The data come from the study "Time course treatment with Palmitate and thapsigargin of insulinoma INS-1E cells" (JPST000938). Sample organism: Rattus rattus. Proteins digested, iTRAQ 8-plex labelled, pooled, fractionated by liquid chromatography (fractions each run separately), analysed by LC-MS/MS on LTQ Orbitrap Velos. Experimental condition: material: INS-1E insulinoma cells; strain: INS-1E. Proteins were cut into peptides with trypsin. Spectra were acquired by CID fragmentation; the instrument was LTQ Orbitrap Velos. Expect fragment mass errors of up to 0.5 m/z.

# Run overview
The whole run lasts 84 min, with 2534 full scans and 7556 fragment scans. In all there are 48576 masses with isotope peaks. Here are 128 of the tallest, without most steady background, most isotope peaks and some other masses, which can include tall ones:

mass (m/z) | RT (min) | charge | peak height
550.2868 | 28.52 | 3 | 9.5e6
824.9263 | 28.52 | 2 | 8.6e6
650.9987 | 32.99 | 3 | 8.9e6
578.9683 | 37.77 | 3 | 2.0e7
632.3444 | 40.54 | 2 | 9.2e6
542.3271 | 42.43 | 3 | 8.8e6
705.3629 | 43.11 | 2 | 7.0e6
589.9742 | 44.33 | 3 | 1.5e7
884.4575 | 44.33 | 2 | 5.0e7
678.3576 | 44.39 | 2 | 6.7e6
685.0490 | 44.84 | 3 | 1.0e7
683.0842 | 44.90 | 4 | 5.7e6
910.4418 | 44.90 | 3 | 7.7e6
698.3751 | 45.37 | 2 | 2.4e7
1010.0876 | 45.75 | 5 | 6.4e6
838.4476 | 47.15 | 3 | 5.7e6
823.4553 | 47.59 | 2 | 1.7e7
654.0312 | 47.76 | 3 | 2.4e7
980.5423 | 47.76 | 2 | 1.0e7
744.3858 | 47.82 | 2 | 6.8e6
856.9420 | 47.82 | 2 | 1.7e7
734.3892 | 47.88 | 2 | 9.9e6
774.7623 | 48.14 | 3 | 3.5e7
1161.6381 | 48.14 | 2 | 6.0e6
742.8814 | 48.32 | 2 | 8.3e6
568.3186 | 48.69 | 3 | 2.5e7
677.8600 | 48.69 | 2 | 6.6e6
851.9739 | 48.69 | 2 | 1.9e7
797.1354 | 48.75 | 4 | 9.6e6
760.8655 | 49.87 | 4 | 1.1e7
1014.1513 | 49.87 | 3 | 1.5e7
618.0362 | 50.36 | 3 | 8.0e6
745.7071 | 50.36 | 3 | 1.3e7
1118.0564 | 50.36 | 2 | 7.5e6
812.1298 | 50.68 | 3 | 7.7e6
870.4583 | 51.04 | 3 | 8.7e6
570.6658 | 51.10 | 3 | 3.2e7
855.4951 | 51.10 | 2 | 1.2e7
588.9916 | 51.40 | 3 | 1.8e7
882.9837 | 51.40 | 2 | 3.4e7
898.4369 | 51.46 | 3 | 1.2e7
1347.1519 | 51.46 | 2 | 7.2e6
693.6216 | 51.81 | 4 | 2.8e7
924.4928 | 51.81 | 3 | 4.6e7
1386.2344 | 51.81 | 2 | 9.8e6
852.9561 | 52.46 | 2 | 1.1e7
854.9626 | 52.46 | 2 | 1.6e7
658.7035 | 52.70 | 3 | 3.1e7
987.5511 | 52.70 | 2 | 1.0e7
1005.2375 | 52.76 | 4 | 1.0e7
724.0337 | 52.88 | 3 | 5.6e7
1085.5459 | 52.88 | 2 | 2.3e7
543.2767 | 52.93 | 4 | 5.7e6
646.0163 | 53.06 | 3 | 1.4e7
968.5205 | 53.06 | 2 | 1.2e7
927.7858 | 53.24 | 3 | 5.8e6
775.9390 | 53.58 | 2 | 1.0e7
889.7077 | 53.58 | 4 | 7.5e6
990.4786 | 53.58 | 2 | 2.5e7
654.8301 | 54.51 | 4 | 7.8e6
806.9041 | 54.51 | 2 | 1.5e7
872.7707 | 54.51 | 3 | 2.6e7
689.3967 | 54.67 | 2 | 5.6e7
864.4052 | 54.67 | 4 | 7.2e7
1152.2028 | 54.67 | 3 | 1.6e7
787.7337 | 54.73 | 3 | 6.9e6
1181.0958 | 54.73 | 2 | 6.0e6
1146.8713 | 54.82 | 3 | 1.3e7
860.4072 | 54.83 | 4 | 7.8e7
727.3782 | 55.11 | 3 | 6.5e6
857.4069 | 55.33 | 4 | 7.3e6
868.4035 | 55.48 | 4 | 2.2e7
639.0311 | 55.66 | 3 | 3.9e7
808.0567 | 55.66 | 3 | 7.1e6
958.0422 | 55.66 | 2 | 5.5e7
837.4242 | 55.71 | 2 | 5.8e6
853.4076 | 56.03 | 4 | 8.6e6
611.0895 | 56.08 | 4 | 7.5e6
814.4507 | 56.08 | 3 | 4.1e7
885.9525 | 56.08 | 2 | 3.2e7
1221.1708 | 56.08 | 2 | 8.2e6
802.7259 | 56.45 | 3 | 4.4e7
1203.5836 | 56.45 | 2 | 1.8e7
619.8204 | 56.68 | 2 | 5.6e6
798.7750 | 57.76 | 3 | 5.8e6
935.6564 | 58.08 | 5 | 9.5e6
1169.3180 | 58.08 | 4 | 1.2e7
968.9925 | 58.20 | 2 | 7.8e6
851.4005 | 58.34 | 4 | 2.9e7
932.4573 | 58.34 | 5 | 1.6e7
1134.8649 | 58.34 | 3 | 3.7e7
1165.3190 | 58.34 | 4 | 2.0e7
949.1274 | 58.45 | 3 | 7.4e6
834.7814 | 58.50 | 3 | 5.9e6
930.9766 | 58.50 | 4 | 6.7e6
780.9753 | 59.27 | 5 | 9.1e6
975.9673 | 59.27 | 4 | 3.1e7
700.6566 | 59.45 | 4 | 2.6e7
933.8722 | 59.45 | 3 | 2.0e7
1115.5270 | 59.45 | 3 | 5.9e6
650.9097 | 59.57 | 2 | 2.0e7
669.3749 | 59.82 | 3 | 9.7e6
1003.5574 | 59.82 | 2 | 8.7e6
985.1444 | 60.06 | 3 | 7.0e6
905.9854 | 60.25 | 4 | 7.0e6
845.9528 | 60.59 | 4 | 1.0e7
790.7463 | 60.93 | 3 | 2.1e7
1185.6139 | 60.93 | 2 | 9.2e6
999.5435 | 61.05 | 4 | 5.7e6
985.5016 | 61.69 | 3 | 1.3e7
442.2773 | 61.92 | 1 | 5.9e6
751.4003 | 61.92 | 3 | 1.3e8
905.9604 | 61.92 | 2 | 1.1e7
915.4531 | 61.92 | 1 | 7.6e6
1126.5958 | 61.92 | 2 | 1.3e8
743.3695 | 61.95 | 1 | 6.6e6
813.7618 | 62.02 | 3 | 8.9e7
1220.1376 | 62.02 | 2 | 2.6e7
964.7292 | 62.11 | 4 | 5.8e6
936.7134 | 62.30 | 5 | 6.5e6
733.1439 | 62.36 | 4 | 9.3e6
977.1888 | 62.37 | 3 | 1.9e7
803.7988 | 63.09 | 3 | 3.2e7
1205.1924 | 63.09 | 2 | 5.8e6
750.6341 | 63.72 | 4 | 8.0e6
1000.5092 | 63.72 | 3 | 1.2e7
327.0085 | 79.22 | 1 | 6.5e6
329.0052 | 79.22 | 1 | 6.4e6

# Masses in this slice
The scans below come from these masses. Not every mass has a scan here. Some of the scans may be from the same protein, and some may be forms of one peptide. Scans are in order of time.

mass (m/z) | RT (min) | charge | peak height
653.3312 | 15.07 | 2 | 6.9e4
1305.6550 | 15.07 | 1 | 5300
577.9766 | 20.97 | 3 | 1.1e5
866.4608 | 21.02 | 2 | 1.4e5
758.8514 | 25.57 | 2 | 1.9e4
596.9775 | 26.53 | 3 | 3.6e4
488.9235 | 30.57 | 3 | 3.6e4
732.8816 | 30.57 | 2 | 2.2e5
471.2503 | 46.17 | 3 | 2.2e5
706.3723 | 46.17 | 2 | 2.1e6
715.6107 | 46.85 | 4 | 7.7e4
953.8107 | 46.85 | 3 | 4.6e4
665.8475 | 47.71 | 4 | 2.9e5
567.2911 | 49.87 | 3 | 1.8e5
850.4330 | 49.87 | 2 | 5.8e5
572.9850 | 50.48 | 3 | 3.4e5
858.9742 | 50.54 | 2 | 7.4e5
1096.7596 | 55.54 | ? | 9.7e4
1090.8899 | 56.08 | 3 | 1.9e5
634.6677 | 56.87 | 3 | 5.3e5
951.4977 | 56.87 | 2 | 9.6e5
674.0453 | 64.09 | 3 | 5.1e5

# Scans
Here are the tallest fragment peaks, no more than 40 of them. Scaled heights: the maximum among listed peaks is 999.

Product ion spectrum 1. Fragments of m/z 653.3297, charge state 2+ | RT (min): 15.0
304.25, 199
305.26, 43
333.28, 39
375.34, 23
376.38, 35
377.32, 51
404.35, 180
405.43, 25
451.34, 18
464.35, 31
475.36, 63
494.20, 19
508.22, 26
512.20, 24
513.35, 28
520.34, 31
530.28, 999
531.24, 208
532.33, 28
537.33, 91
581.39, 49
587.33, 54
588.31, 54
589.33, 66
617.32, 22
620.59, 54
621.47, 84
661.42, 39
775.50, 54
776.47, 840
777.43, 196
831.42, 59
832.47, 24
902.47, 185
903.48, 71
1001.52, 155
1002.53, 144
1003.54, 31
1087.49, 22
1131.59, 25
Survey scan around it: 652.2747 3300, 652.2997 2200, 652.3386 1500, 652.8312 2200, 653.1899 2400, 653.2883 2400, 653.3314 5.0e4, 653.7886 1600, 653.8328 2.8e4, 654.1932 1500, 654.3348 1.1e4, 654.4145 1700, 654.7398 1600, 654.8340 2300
First choice: (itraq8)-VAGEDPEER [99%]
Source protein: NBAS subunit of NRZ tethering complex (Nbas, F1M0U5, Rattus norvegicus)
Identified fragments:
  304.25 y2
  376.38 a1
  404.35 b1
  405.43 b1 iso1
  475.36 b2
  513.35 y4-NH3
  530.28 y4
  531.24 y4 iso1
  661.42 b4
  776.47 b5
  777.43 b5 iso1
  831.42 y7
  832.47 y7 iso1
  902.47 y8
  903.48 y8 iso1
  1131.59 b8

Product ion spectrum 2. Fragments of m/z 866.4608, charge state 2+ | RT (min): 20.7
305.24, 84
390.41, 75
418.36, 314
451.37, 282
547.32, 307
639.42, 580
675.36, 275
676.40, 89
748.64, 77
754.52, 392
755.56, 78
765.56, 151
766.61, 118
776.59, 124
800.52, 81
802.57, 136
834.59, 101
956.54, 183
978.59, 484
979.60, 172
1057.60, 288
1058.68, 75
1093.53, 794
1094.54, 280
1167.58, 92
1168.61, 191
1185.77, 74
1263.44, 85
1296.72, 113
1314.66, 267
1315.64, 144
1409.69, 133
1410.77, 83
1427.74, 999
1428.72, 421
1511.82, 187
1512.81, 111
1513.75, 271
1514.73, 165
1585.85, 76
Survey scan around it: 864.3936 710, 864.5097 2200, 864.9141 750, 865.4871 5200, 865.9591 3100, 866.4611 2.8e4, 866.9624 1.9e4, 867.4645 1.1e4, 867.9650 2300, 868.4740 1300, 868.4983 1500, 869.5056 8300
First choice: (itraq8)-LEQTSDDSTK(itraq8) [99%]
Source protein: 5'-nucleotidase (Nt5e, P21588, Rattus norvegicus)
Identified fragments:
  390.41 a1
  418.36 b1
  451.37 y1
  547.32 b2
  639.42 y3
  675.36 b3
  676.40 b3 iso1
  748.64 a4
  754.52 y4
  755.56 y4 iso1
  776.59 b4
  956.54 y6
  978.59 b6
  979.60 b6 iso1
  1057.60 y7
  1058.68 y7 iso1
  1093.53 b7
  1094.54 b7 iso1
  1167.58 y8-H2O
  1168.61 y8-NH3
  1185.77 y8
  1296.72 y9-H2O
  1314.66 y9
  1315.64 y9 iso1

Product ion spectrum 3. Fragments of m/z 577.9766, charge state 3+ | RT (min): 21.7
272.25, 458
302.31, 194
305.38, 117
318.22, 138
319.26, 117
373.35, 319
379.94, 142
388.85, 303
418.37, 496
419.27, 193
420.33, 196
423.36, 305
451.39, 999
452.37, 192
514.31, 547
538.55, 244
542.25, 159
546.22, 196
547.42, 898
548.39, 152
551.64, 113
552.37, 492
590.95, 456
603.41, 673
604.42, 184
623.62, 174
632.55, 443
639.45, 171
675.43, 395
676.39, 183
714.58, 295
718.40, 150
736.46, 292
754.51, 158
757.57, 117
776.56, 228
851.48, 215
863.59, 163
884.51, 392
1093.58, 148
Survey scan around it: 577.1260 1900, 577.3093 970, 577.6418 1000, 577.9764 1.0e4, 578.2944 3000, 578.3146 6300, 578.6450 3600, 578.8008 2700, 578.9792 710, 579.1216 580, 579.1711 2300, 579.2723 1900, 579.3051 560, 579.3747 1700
The same neutral mass as scan 2, at another charge. Recurring here: scan 2's b1, b3, b4, b7, y1, y3 and y4.
First choice: (itraq8)-LEQTSDDSTK(itraq8) [99%]
Source protein: 5'-nucleotidase (Nt5e, P21588, Rattus norvegicus)
Identified fragments:
  418.37 b1
  419.27 b1 iso1
  423.36 b5-H2O++
  451.39 y1
  452.37 y1 iso1
  538.55 b7-H2O++
  547.42 b2 or b7++
  552.37 y2
  590.95 b8++
  632.55 b9-H2O++
  639.45 y3
  675.43 b3
  676.39 b3 iso1
  736.46 y4-H2O
  754.51 y4
  776.56 b4
  851.48 y5-H2O
  863.59 b5
  1093.58 b7

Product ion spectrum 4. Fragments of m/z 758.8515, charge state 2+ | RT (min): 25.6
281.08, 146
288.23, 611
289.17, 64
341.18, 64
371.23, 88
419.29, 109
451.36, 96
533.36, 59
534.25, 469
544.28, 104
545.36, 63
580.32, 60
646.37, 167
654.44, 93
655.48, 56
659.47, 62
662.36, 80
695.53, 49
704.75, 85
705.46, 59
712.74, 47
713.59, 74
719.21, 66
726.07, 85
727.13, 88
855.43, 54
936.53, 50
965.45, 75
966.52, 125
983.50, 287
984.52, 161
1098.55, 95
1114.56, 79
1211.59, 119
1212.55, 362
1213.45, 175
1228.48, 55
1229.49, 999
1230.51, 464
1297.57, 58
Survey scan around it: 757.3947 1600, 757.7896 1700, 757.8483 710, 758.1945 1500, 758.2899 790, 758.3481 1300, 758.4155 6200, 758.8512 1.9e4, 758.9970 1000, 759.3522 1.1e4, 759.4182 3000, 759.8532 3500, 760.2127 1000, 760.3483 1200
First choice: (itraq8)-NDQC(cam)YEDIR [99%]
Source protein: Coronin-1B (Coro1b, O89046, Rattus norvegicus)
Identified fragments:
  288.23 y2
  419.29 b1
  534.25 b2
  662.36 b3
  695.53 y5
  855.43 y6
  965.45 y7-H2O
  966.52 y7-NH3
  983.50 y7
  984.52 y7 iso1
  1098.55 y8
  1114.56 b6
  1211.59 b7-H2O
  1212.55 b7-NH3
  1213.45 b7-NH3 iso1
  1229.49 b7
  1230.51 b7 iso1

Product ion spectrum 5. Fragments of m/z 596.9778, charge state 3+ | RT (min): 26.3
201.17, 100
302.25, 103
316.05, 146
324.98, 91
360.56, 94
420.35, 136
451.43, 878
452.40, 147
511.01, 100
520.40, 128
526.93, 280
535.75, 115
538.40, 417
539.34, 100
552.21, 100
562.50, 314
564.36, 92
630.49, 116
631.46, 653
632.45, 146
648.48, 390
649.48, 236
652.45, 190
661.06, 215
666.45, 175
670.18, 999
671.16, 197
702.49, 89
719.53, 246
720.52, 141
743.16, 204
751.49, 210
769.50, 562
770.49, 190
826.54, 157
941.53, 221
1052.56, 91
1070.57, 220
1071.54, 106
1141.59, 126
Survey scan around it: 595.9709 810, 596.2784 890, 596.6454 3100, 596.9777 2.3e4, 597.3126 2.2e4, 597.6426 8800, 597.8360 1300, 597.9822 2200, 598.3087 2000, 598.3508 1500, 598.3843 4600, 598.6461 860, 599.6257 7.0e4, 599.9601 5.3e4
First choice: (itraq8)-DDLM(ox)APC(cam)QSK(itraq8) [65%]
Source protein: Rab11 family-interacting protein 1 (Rab11fip1, A0A0G2JYK2, Rattus norvegicus), if the peptide is right
Identified fragments:
  420.35 b1
  451.43 y1
  452.40 y1 iso1
  520.40 y2-H2O
  538.40 y2
  539.34 y2 iso1
  562.50 b7++
  630.49 b3-H2O
  648.48 b3
  661.06 b9-H2O++
  666.45 y3
  670.18 b9++
  826.54 y4
  1141.59 y7

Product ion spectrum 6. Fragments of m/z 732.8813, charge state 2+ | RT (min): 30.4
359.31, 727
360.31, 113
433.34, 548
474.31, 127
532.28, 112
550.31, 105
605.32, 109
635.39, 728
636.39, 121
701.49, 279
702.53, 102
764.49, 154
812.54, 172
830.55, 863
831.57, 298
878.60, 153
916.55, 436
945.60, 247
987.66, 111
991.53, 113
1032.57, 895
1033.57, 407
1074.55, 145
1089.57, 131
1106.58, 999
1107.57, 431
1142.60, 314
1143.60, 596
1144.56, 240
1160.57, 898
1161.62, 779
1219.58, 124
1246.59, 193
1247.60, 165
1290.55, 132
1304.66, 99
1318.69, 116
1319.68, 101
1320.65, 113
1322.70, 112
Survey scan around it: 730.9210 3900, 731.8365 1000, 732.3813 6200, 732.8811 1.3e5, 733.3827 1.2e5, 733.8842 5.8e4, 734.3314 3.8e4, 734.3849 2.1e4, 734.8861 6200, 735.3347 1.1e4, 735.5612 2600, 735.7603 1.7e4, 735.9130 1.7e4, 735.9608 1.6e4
First choice: (itraq8)-QSDENLDLAR [99%]
Source protein: Lon protease homolog, mitochondrial (Lonp1, Q924S5, Rattus norvegicus)
Identified fragments:
  359.31 y3
  360.31 y3 iso1
  433.34 b1
  474.31 y4
  635.39 b3
  636.39 b3 iso1
  701.49 y6
  702.53 y6 iso1
  764.49 b4
  812.54 y7-H2O
  830.55 y7
  831.57 y7 iso1
  878.60 b5
  945.60 y8
  991.53 b6
  1032.57 y9
  1033.57 y9 iso1
  1089.57 b7-NH3
  1106.58 b7
  1107.57 b7 iso1
  1219.58 b8

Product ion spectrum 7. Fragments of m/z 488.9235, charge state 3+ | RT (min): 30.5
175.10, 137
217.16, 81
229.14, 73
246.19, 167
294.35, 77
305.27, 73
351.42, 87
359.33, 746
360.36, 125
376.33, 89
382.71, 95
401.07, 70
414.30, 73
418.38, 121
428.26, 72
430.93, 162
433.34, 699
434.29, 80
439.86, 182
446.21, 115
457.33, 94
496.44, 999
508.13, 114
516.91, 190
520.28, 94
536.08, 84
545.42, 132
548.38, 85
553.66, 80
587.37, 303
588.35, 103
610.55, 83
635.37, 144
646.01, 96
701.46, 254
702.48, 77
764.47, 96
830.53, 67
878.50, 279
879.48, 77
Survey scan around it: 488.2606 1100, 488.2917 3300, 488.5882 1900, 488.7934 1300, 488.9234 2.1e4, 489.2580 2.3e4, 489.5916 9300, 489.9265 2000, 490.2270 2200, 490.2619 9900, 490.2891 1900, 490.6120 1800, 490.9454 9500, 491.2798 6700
The same neutral mass as scan 6, in a different charge state and at about the same time. The peaks in common include that scan's b1, b3, b4, b5, y3, y6 and y7.
First choice: (itraq8)-QSDENLDLAR [99%]
Source protein: Lon protease homolog, mitochondrial (Lonp1, Q924S5, Rattus norvegicus)
Identified fragments:
  175.10 y1
  229.14 y2-NH3
  246.19 y2
  294.35 y5++
  351.42 y6++
  359.33 y3
  360.36 y3 iso1
  430.93 b5-H2O++
  433.34 b1
  434.29 b1 iso1
  439.86 b5++
  457.33 y4-NH3
  496.44 b6++
  516.91 y9++
  520.28 b2
  587.37 y5
  588.35 y5 iso1
  610.55 b8++
  635.37 b3
  646.01 b9++
  701.46 y6
  702.48 y6 iso1
  764.47 b4
  830.53 y7
  878.50 b5
  879.48 b5 iso1

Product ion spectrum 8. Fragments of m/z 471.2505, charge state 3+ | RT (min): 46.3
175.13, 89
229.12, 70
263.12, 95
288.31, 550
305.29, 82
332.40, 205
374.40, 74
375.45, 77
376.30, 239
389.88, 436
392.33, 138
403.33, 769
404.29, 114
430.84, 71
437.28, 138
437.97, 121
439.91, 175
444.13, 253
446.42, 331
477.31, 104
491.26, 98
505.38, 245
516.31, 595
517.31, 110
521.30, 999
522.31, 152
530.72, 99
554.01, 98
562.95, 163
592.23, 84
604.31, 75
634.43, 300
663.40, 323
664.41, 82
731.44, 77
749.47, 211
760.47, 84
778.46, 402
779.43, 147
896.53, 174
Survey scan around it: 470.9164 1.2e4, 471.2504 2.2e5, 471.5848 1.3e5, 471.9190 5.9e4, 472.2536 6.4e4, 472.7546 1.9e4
First choice: (itraq8)-SELDM(ox)LDIR [99%]
Source protein: Annexin A6 (Anxa6, P48037, Rattus norvegicus)
Identified fragments:
  175.13 y1
  288.31 y2
  332.40 y5++
  375.45 b4++
  389.88 y6++
  392.33 b1
  403.33 y3
  404.29 y3 iso1
  437.28 y7-H2O++
  439.91 b5-H2O++
  446.42 y7++
  505.38 b6++
  516.31 y4
  517.31 y4 iso1
  521.30 b2
  522.31 b2 iso1
  554.01 b7-H2O++
  562.95 b7++
  634.43 b3
  663.40 y5
  664.41 y5 iso1
  731.44 b4-H2O
  749.47 b4
  760.47 y6-H2O
  778.46 y6
  779.43 y6 iso1
  896.53 b5

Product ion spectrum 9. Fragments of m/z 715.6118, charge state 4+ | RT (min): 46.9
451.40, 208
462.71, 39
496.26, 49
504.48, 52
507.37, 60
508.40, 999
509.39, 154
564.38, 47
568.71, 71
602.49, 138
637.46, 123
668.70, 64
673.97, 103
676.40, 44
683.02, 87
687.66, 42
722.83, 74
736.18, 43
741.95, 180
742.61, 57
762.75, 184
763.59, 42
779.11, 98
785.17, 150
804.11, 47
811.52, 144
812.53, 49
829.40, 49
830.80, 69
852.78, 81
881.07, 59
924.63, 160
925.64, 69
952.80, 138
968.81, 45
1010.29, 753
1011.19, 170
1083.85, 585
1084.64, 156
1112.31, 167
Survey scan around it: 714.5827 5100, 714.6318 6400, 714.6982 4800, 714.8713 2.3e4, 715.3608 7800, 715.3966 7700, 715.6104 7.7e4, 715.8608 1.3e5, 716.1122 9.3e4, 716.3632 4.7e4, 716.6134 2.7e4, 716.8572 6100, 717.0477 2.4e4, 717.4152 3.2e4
First choice: (itraq8)-DYEVITEQQIHQDDFGEGK(itraq8) [99%]
Source protein: Elongator complex protein 1 (Elp1, Q8VHU4, Rattus norvegicus)
Identified fragments:
  451.40 y1
  508.40 y2
  509.39 y2 iso1
  637.46 y3
  676.40 y4-H2O
  762.75 b10++
  811.52 b4
  812.53 b4 iso1
  924.63 b5
  925.64 b5 iso1
  952.80 b13++
  968.81 y14++
  1010.29 b14++
  1083.85 b15++
  1112.31 b16++

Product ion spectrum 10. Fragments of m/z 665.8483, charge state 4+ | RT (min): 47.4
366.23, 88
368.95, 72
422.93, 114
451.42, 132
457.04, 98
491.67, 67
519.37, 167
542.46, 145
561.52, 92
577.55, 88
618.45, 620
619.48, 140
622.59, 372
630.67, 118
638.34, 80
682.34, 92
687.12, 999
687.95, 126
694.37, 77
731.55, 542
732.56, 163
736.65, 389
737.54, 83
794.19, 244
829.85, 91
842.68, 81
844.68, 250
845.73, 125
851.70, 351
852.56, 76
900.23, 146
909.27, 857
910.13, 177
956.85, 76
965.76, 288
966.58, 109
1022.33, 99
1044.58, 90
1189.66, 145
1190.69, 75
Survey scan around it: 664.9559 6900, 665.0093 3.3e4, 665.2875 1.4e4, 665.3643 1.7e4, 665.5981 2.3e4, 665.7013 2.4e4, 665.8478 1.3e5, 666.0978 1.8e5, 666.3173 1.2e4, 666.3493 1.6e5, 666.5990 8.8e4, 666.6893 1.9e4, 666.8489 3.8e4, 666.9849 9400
First choice: (itraq8)-DVVLIDDDVEC(cam)TM(ox)VEK(itraq8)R [99%]
Source protein: Protein kinase C delta type (Prkcd, P09215, Rattus norvegicus)
Identified fragments:
  368.95 y3++
  422.93 b5++
  519.37 b2
  542.46 y6++
  618.45 b3
  619.48 b3 iso1
  622.59 y7++
  687.12 y8++
  731.55 b4
  732.56 b4 iso1
  736.65 y9++ or y3
  794.19 y10++
  842.68 y11-H2O++
  844.68 b5
  845.73 b5 iso1
  851.70 y11++
  900.23 y12-H2O++
  909.27 y12++
  965.76 y13++
  1022.33 y14++
  1189.66 b8
  1190.69 b8 iso1

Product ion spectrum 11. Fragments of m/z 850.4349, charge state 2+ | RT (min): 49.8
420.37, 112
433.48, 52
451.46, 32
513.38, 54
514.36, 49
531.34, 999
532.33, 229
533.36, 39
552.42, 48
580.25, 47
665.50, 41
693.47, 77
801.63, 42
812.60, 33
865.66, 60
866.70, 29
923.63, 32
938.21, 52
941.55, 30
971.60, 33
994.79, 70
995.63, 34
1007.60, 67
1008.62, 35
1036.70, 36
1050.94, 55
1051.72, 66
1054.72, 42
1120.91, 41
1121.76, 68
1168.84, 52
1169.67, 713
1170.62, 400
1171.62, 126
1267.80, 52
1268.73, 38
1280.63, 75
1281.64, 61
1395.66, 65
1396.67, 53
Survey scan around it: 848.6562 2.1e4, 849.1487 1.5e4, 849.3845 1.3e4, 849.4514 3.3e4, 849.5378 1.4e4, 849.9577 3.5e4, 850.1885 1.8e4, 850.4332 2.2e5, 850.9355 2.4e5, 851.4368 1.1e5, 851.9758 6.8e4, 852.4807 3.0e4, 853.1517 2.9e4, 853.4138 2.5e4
First choice: (itraq8)-DC(cam)IFTIDPSTAR [99%]
Source protein: DIS3-like exonuclease 2 (Dis3l2, A0A0G2K6W6, Rattus norvegicus)
Identified fragments:
  420.37 b1
  513.38 y5-H2O
  531.34 y5
  532.33 y5 iso1
  552.42 a2
  580.25 b2
  665.50 a3
  693.47 b3
  812.60 a4
  923.63 b5-H2O
  941.55 b5
  1007.60 y9
  1008.62 y9 iso1
  1036.70 b6-H2O
  1054.72 b6
  1169.67 b7
  1170.62 b7 iso1
  1280.63 y11
  1281.64 y11 iso1

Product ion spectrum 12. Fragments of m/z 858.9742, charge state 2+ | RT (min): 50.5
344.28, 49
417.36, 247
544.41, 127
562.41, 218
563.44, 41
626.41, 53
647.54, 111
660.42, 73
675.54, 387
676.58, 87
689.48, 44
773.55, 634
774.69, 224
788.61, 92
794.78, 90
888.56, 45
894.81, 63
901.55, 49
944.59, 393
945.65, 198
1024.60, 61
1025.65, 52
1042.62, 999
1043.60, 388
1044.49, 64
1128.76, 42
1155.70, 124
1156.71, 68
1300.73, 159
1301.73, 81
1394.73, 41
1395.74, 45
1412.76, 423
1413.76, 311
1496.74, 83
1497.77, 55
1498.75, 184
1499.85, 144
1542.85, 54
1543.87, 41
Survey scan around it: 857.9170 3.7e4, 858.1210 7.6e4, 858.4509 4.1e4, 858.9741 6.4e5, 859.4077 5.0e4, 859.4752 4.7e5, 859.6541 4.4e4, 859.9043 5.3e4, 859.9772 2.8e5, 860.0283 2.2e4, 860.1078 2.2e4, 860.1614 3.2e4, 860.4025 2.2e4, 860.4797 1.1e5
First choice: (ac)-SK(itraq8)LPGDLAGDLER [99%]
Source protein: StAR-related lipid transfer protein 3 (Stard3, A0A9K3Y7H2, Rattus norvegicus)
Identified fragments:
  417.36 y3
  544.41 b2-H2O
  562.41 b2
  563.44 b2 iso1
  647.54 a3
  660.42 y6
  675.54 b3
  676.58 b3 iso1
  773.55 y7
  774.69 y7 iso1
  794.78 y12++
  888.56 y8
  944.59 b6
  1024.60 y10-H2O
  1042.62 y10
  1043.60 y10 iso1
  1128.76 b8
  1155.70 y11
  1156.71 y11 iso1
  1300.73 b10
  1301.73 b10 iso1
  1395.74 b11-H2O
  1542.85 b12
  1543.87 b12 iso1

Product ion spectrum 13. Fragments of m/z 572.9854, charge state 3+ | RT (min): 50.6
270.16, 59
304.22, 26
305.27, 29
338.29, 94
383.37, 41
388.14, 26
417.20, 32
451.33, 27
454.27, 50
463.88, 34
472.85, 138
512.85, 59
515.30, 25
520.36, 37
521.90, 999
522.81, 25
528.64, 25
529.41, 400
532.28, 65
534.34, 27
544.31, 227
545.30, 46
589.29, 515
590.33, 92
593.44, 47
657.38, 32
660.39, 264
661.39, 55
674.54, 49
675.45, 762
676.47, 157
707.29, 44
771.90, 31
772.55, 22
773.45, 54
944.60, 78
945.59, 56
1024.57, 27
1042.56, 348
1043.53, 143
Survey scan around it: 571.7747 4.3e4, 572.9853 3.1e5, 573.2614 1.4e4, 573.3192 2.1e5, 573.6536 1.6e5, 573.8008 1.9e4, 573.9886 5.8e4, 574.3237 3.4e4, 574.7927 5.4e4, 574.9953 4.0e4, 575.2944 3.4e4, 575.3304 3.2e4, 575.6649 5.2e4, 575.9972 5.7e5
Same neutral mass as scan 12, at another charge and at about the same time. Shared peaks include that scan's b3, b6, y3, y6, y7 and y10.
First choice: (ac)-SK(itraq8)LPGDLAGDLER [99%]
Source protein: StAR-related lipid transfer protein 3 (Stard3, A0A9K3Y7H2, Rattus norvegicus)
Identified fragments:
  304.22 y2
  338.29 b3++
  417.20 y3
  472.85 b6++
  512.85 y10-H2O++
  515.30 y4-NH3
  520.36 b7-H2O++
  521.90 y10++
  529.41 b7++
  532.28 y4
  534.34 a2
  544.31 b2-H2O
  589.29 y5
  590.33 y5 iso1
  593.44 b9++
  657.38 b3-H2O
  660.39 y6
  661.39 y6 iso1
  675.45 b3
  676.47 b3 iso1
  771.90 b12++
  772.55 b4
  773.45 y7
  944.60 b6
  1024.57 y10-H2O
  1042.56 y10
  1043.53 y10 iso1

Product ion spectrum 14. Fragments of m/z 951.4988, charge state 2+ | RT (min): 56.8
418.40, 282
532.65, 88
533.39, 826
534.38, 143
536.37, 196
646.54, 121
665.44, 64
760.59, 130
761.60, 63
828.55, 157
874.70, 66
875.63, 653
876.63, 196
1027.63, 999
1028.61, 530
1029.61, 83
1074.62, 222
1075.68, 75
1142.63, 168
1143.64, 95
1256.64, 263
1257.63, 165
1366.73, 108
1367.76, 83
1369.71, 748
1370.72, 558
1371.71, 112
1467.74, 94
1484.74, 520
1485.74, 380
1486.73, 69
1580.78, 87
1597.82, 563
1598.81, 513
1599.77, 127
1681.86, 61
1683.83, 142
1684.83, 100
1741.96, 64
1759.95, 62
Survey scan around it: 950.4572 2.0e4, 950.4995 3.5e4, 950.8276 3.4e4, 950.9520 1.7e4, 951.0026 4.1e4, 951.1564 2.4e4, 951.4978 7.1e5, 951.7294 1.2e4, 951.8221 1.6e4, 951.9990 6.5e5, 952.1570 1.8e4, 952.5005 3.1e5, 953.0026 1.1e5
First choice: (itraq8)-LDLNDAQYETLFR [99%]
Source protein: Gamma-glutamyl hydrolase (Ggh, Q62867, Rattus norvegicus)
Identified fragments:
  418.40 b1
  533.39 b2
  534.38 b2 iso1
  536.37 y4
  646.54 b3
  665.44 y5
  760.59 b4
  761.60 b4 iso1
  828.55 y6
  875.63 b5
  876.63 b5 iso1
  1027.63 y8
  1028.61 y8 iso1
  1074.62 b7
  1075.68 b7 iso1
  1142.63 y9
  1143.64 y9 iso1
  1256.64 y10
  1257.63 y10 iso1
  1366.73 b9
  1367.76 b9 iso1
  1369.71 y11
  1370.72 y11 iso1
  1467.74 b10 or y12-NH3
  1484.74 y12
  1485.74 y12 iso1
  1580.78 b11

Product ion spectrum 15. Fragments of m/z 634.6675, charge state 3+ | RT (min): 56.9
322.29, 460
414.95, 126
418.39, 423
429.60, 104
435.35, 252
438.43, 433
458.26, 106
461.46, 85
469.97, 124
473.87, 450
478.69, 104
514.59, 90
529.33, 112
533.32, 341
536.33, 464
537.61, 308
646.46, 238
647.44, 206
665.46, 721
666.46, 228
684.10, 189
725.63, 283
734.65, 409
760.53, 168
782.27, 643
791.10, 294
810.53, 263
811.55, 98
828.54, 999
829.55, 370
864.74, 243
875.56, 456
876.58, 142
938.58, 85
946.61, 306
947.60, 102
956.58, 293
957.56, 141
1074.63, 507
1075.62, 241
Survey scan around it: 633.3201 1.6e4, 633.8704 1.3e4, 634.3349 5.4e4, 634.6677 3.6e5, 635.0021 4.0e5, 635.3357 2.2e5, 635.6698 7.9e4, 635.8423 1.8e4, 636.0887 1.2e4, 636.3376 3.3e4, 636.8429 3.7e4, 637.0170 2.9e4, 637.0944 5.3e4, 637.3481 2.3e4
Same neutral mass as scan 14, in a different charge state and at about the same time. Shared peaks include that scan's b2, b3, b4, b5, b7, y4, y5 and y6.
First choice: (itraq8)-LDLNDAQYETLFR [99%]
Source protein: Gamma-glutamyl hydrolase (Ggh, Q62867, Rattus norvegicus)
Identified fragments:
  322.29 y2
  414.95 y6++
  418.39 b1
  435.35 y3
  469.97 y7-H2O++
  473.87 b6++
  478.69 y7++
  514.59 y8++
  533.32 b2
  536.33 y4
  646.46 b3
  665.46 y5
  666.46 y5 iso1
  684.10 b9++
  725.63 b10-H2O++
  734.65 b10++
  760.53 b4
  782.27 b11-H2O++
  791.10 b11++
  810.53 y6-H2O
  811.55 y6-H2O iso1
  828.54 y6
  829.55 y6 iso1
  864.74 b12++
  875.56 b5
  876.58 b5 iso1
  938.58 y7-H2O
  946.61 b6
  947.60 b6 iso1
  956.58 y7
  957.56 y7 iso1
  1074.63 b7
  1075.62 b7 iso1

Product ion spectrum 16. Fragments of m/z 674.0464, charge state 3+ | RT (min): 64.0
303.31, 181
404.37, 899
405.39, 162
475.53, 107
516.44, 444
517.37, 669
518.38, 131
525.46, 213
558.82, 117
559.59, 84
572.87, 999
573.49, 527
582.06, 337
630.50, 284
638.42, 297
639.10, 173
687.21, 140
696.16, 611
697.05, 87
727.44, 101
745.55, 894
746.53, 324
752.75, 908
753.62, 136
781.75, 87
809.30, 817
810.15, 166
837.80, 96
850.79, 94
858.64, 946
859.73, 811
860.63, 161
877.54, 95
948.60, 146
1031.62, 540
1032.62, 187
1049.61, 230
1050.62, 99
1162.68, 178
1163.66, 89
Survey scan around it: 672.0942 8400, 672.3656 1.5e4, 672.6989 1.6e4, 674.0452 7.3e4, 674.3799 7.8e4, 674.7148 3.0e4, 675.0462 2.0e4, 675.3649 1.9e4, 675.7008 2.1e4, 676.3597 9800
First choice: (itraq8)-GIGTDEATIIDIITQR [99%]
Source protein: Annexin A6 (Anxa6, P48037, Rattus norvegicus)
Identified fragments:
  303.31 y2
  404.37 y3
  405.39 y3 iso1
  475.53 b2
  516.44 b8-H2O++
  517.37 y4
  518.38 y4 iso1
  525.46 b8++
  582.06 b9++
  630.50 y5
  638.42 b10++
  687.21 b11-H2O++
  696.16 b11++
  727.44 y6-H2O
  745.55 y6
  746.53 y6 iso1
  752.75 b12++
  809.30 b13++
  850.79 b14-H2O++
  858.64 y7
  877.54 b6
  948.60 b7
  1031.62 b8-H2O
  1032.62 b8-H2O iso1
  1049.61 b8
  1050.62 b8 iso1
  1162.68 b9
  1163.66 b9 iso1

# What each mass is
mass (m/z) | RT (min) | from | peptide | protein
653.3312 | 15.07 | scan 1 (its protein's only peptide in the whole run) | (itraq8)-VAGEDPEER | Nbas (rests on one peptide)
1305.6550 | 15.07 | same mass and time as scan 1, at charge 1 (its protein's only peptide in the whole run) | (itraq8)-VAGEDPEER | Nbas (rests on one peptide)
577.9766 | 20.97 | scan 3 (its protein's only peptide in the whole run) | (itraq8)-LEQTSDDSTK(itraq8) | Nt5e (rests on one peptide)
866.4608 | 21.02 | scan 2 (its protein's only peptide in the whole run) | (itraq8)-LEQTSDDSTK(itraq8) | Nt5e (rests on one peptide)
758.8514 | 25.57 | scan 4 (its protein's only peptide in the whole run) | (itraq8)-NDQC(cam)YEDIR | Coro1b (rests on one peptide)
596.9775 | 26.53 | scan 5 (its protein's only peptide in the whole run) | (itraq8)-DDLM(ox)APC(cam)QSK(itraq8) (uncertain) | Rab11fip1, if the peptide is right (rests on one peptide)
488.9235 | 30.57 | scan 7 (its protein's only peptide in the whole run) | (itraq8)-QSDENLDLAR | Lonp1 (rests on one peptide)
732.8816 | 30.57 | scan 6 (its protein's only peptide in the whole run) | (itraq8)-QSDENLDLAR | Lonp1 (rests on one peptide)
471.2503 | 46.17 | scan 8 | (itraq8)-SELDM(ox)LDIR | Anxa6
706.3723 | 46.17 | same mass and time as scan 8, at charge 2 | (itraq8)-SELDM(ox)LDIR | Anxa6
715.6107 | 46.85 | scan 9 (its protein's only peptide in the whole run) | (itraq8)-DYEVITEQQIHQDDFGEGK(itraq8) | Elp1 (rests on one peptide)
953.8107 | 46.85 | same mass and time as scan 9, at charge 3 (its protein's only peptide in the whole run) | (itraq8)-DYEVITEQQIHQDDFGEGK(itraq8) | Elp1 (rests on one peptide)
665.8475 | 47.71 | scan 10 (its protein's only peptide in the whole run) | (itraq8)-DVVLIDDDVEC(cam)TM(ox)VEK(itraq8)R | Prkcd (rests on one peptide)
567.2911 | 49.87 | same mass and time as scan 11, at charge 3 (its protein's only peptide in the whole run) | (itraq8)-DC(cam)IFTIDPSTAR | Dis3l2 (rests on one peptide)
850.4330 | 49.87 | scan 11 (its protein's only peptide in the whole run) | (itraq8)-DC(cam)IFTIDPSTAR | Dis3l2 (rests on one peptide)
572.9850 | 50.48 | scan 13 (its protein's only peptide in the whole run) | (ac)-SK(itraq8)LPGDLAGDLER | Stard3 (rests on one peptide)
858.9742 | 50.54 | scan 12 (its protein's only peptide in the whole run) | (ac)-SK(itraq8)LPGDLAGDLER | Stard3 (rests on one peptide)
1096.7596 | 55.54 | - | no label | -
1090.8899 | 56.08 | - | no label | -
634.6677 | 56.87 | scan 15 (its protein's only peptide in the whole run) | (itraq8)-LDLNDAQYETLFR | Ggh (rests on one peptide)
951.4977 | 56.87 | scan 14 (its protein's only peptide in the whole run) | (itraq8)-LDLNDAQYETLFR | Ggh (rests on one peptide)
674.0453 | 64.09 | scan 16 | (itraq8)-GIGTDEATIIDIITQR | Anxa6

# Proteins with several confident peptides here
- Scans 8 and 16: 2 peptides of Annexin A6 (Anxa6, P48037, Rattus norvegicus). These scans cover residues 282-290 and 378-393 of its 673 residues.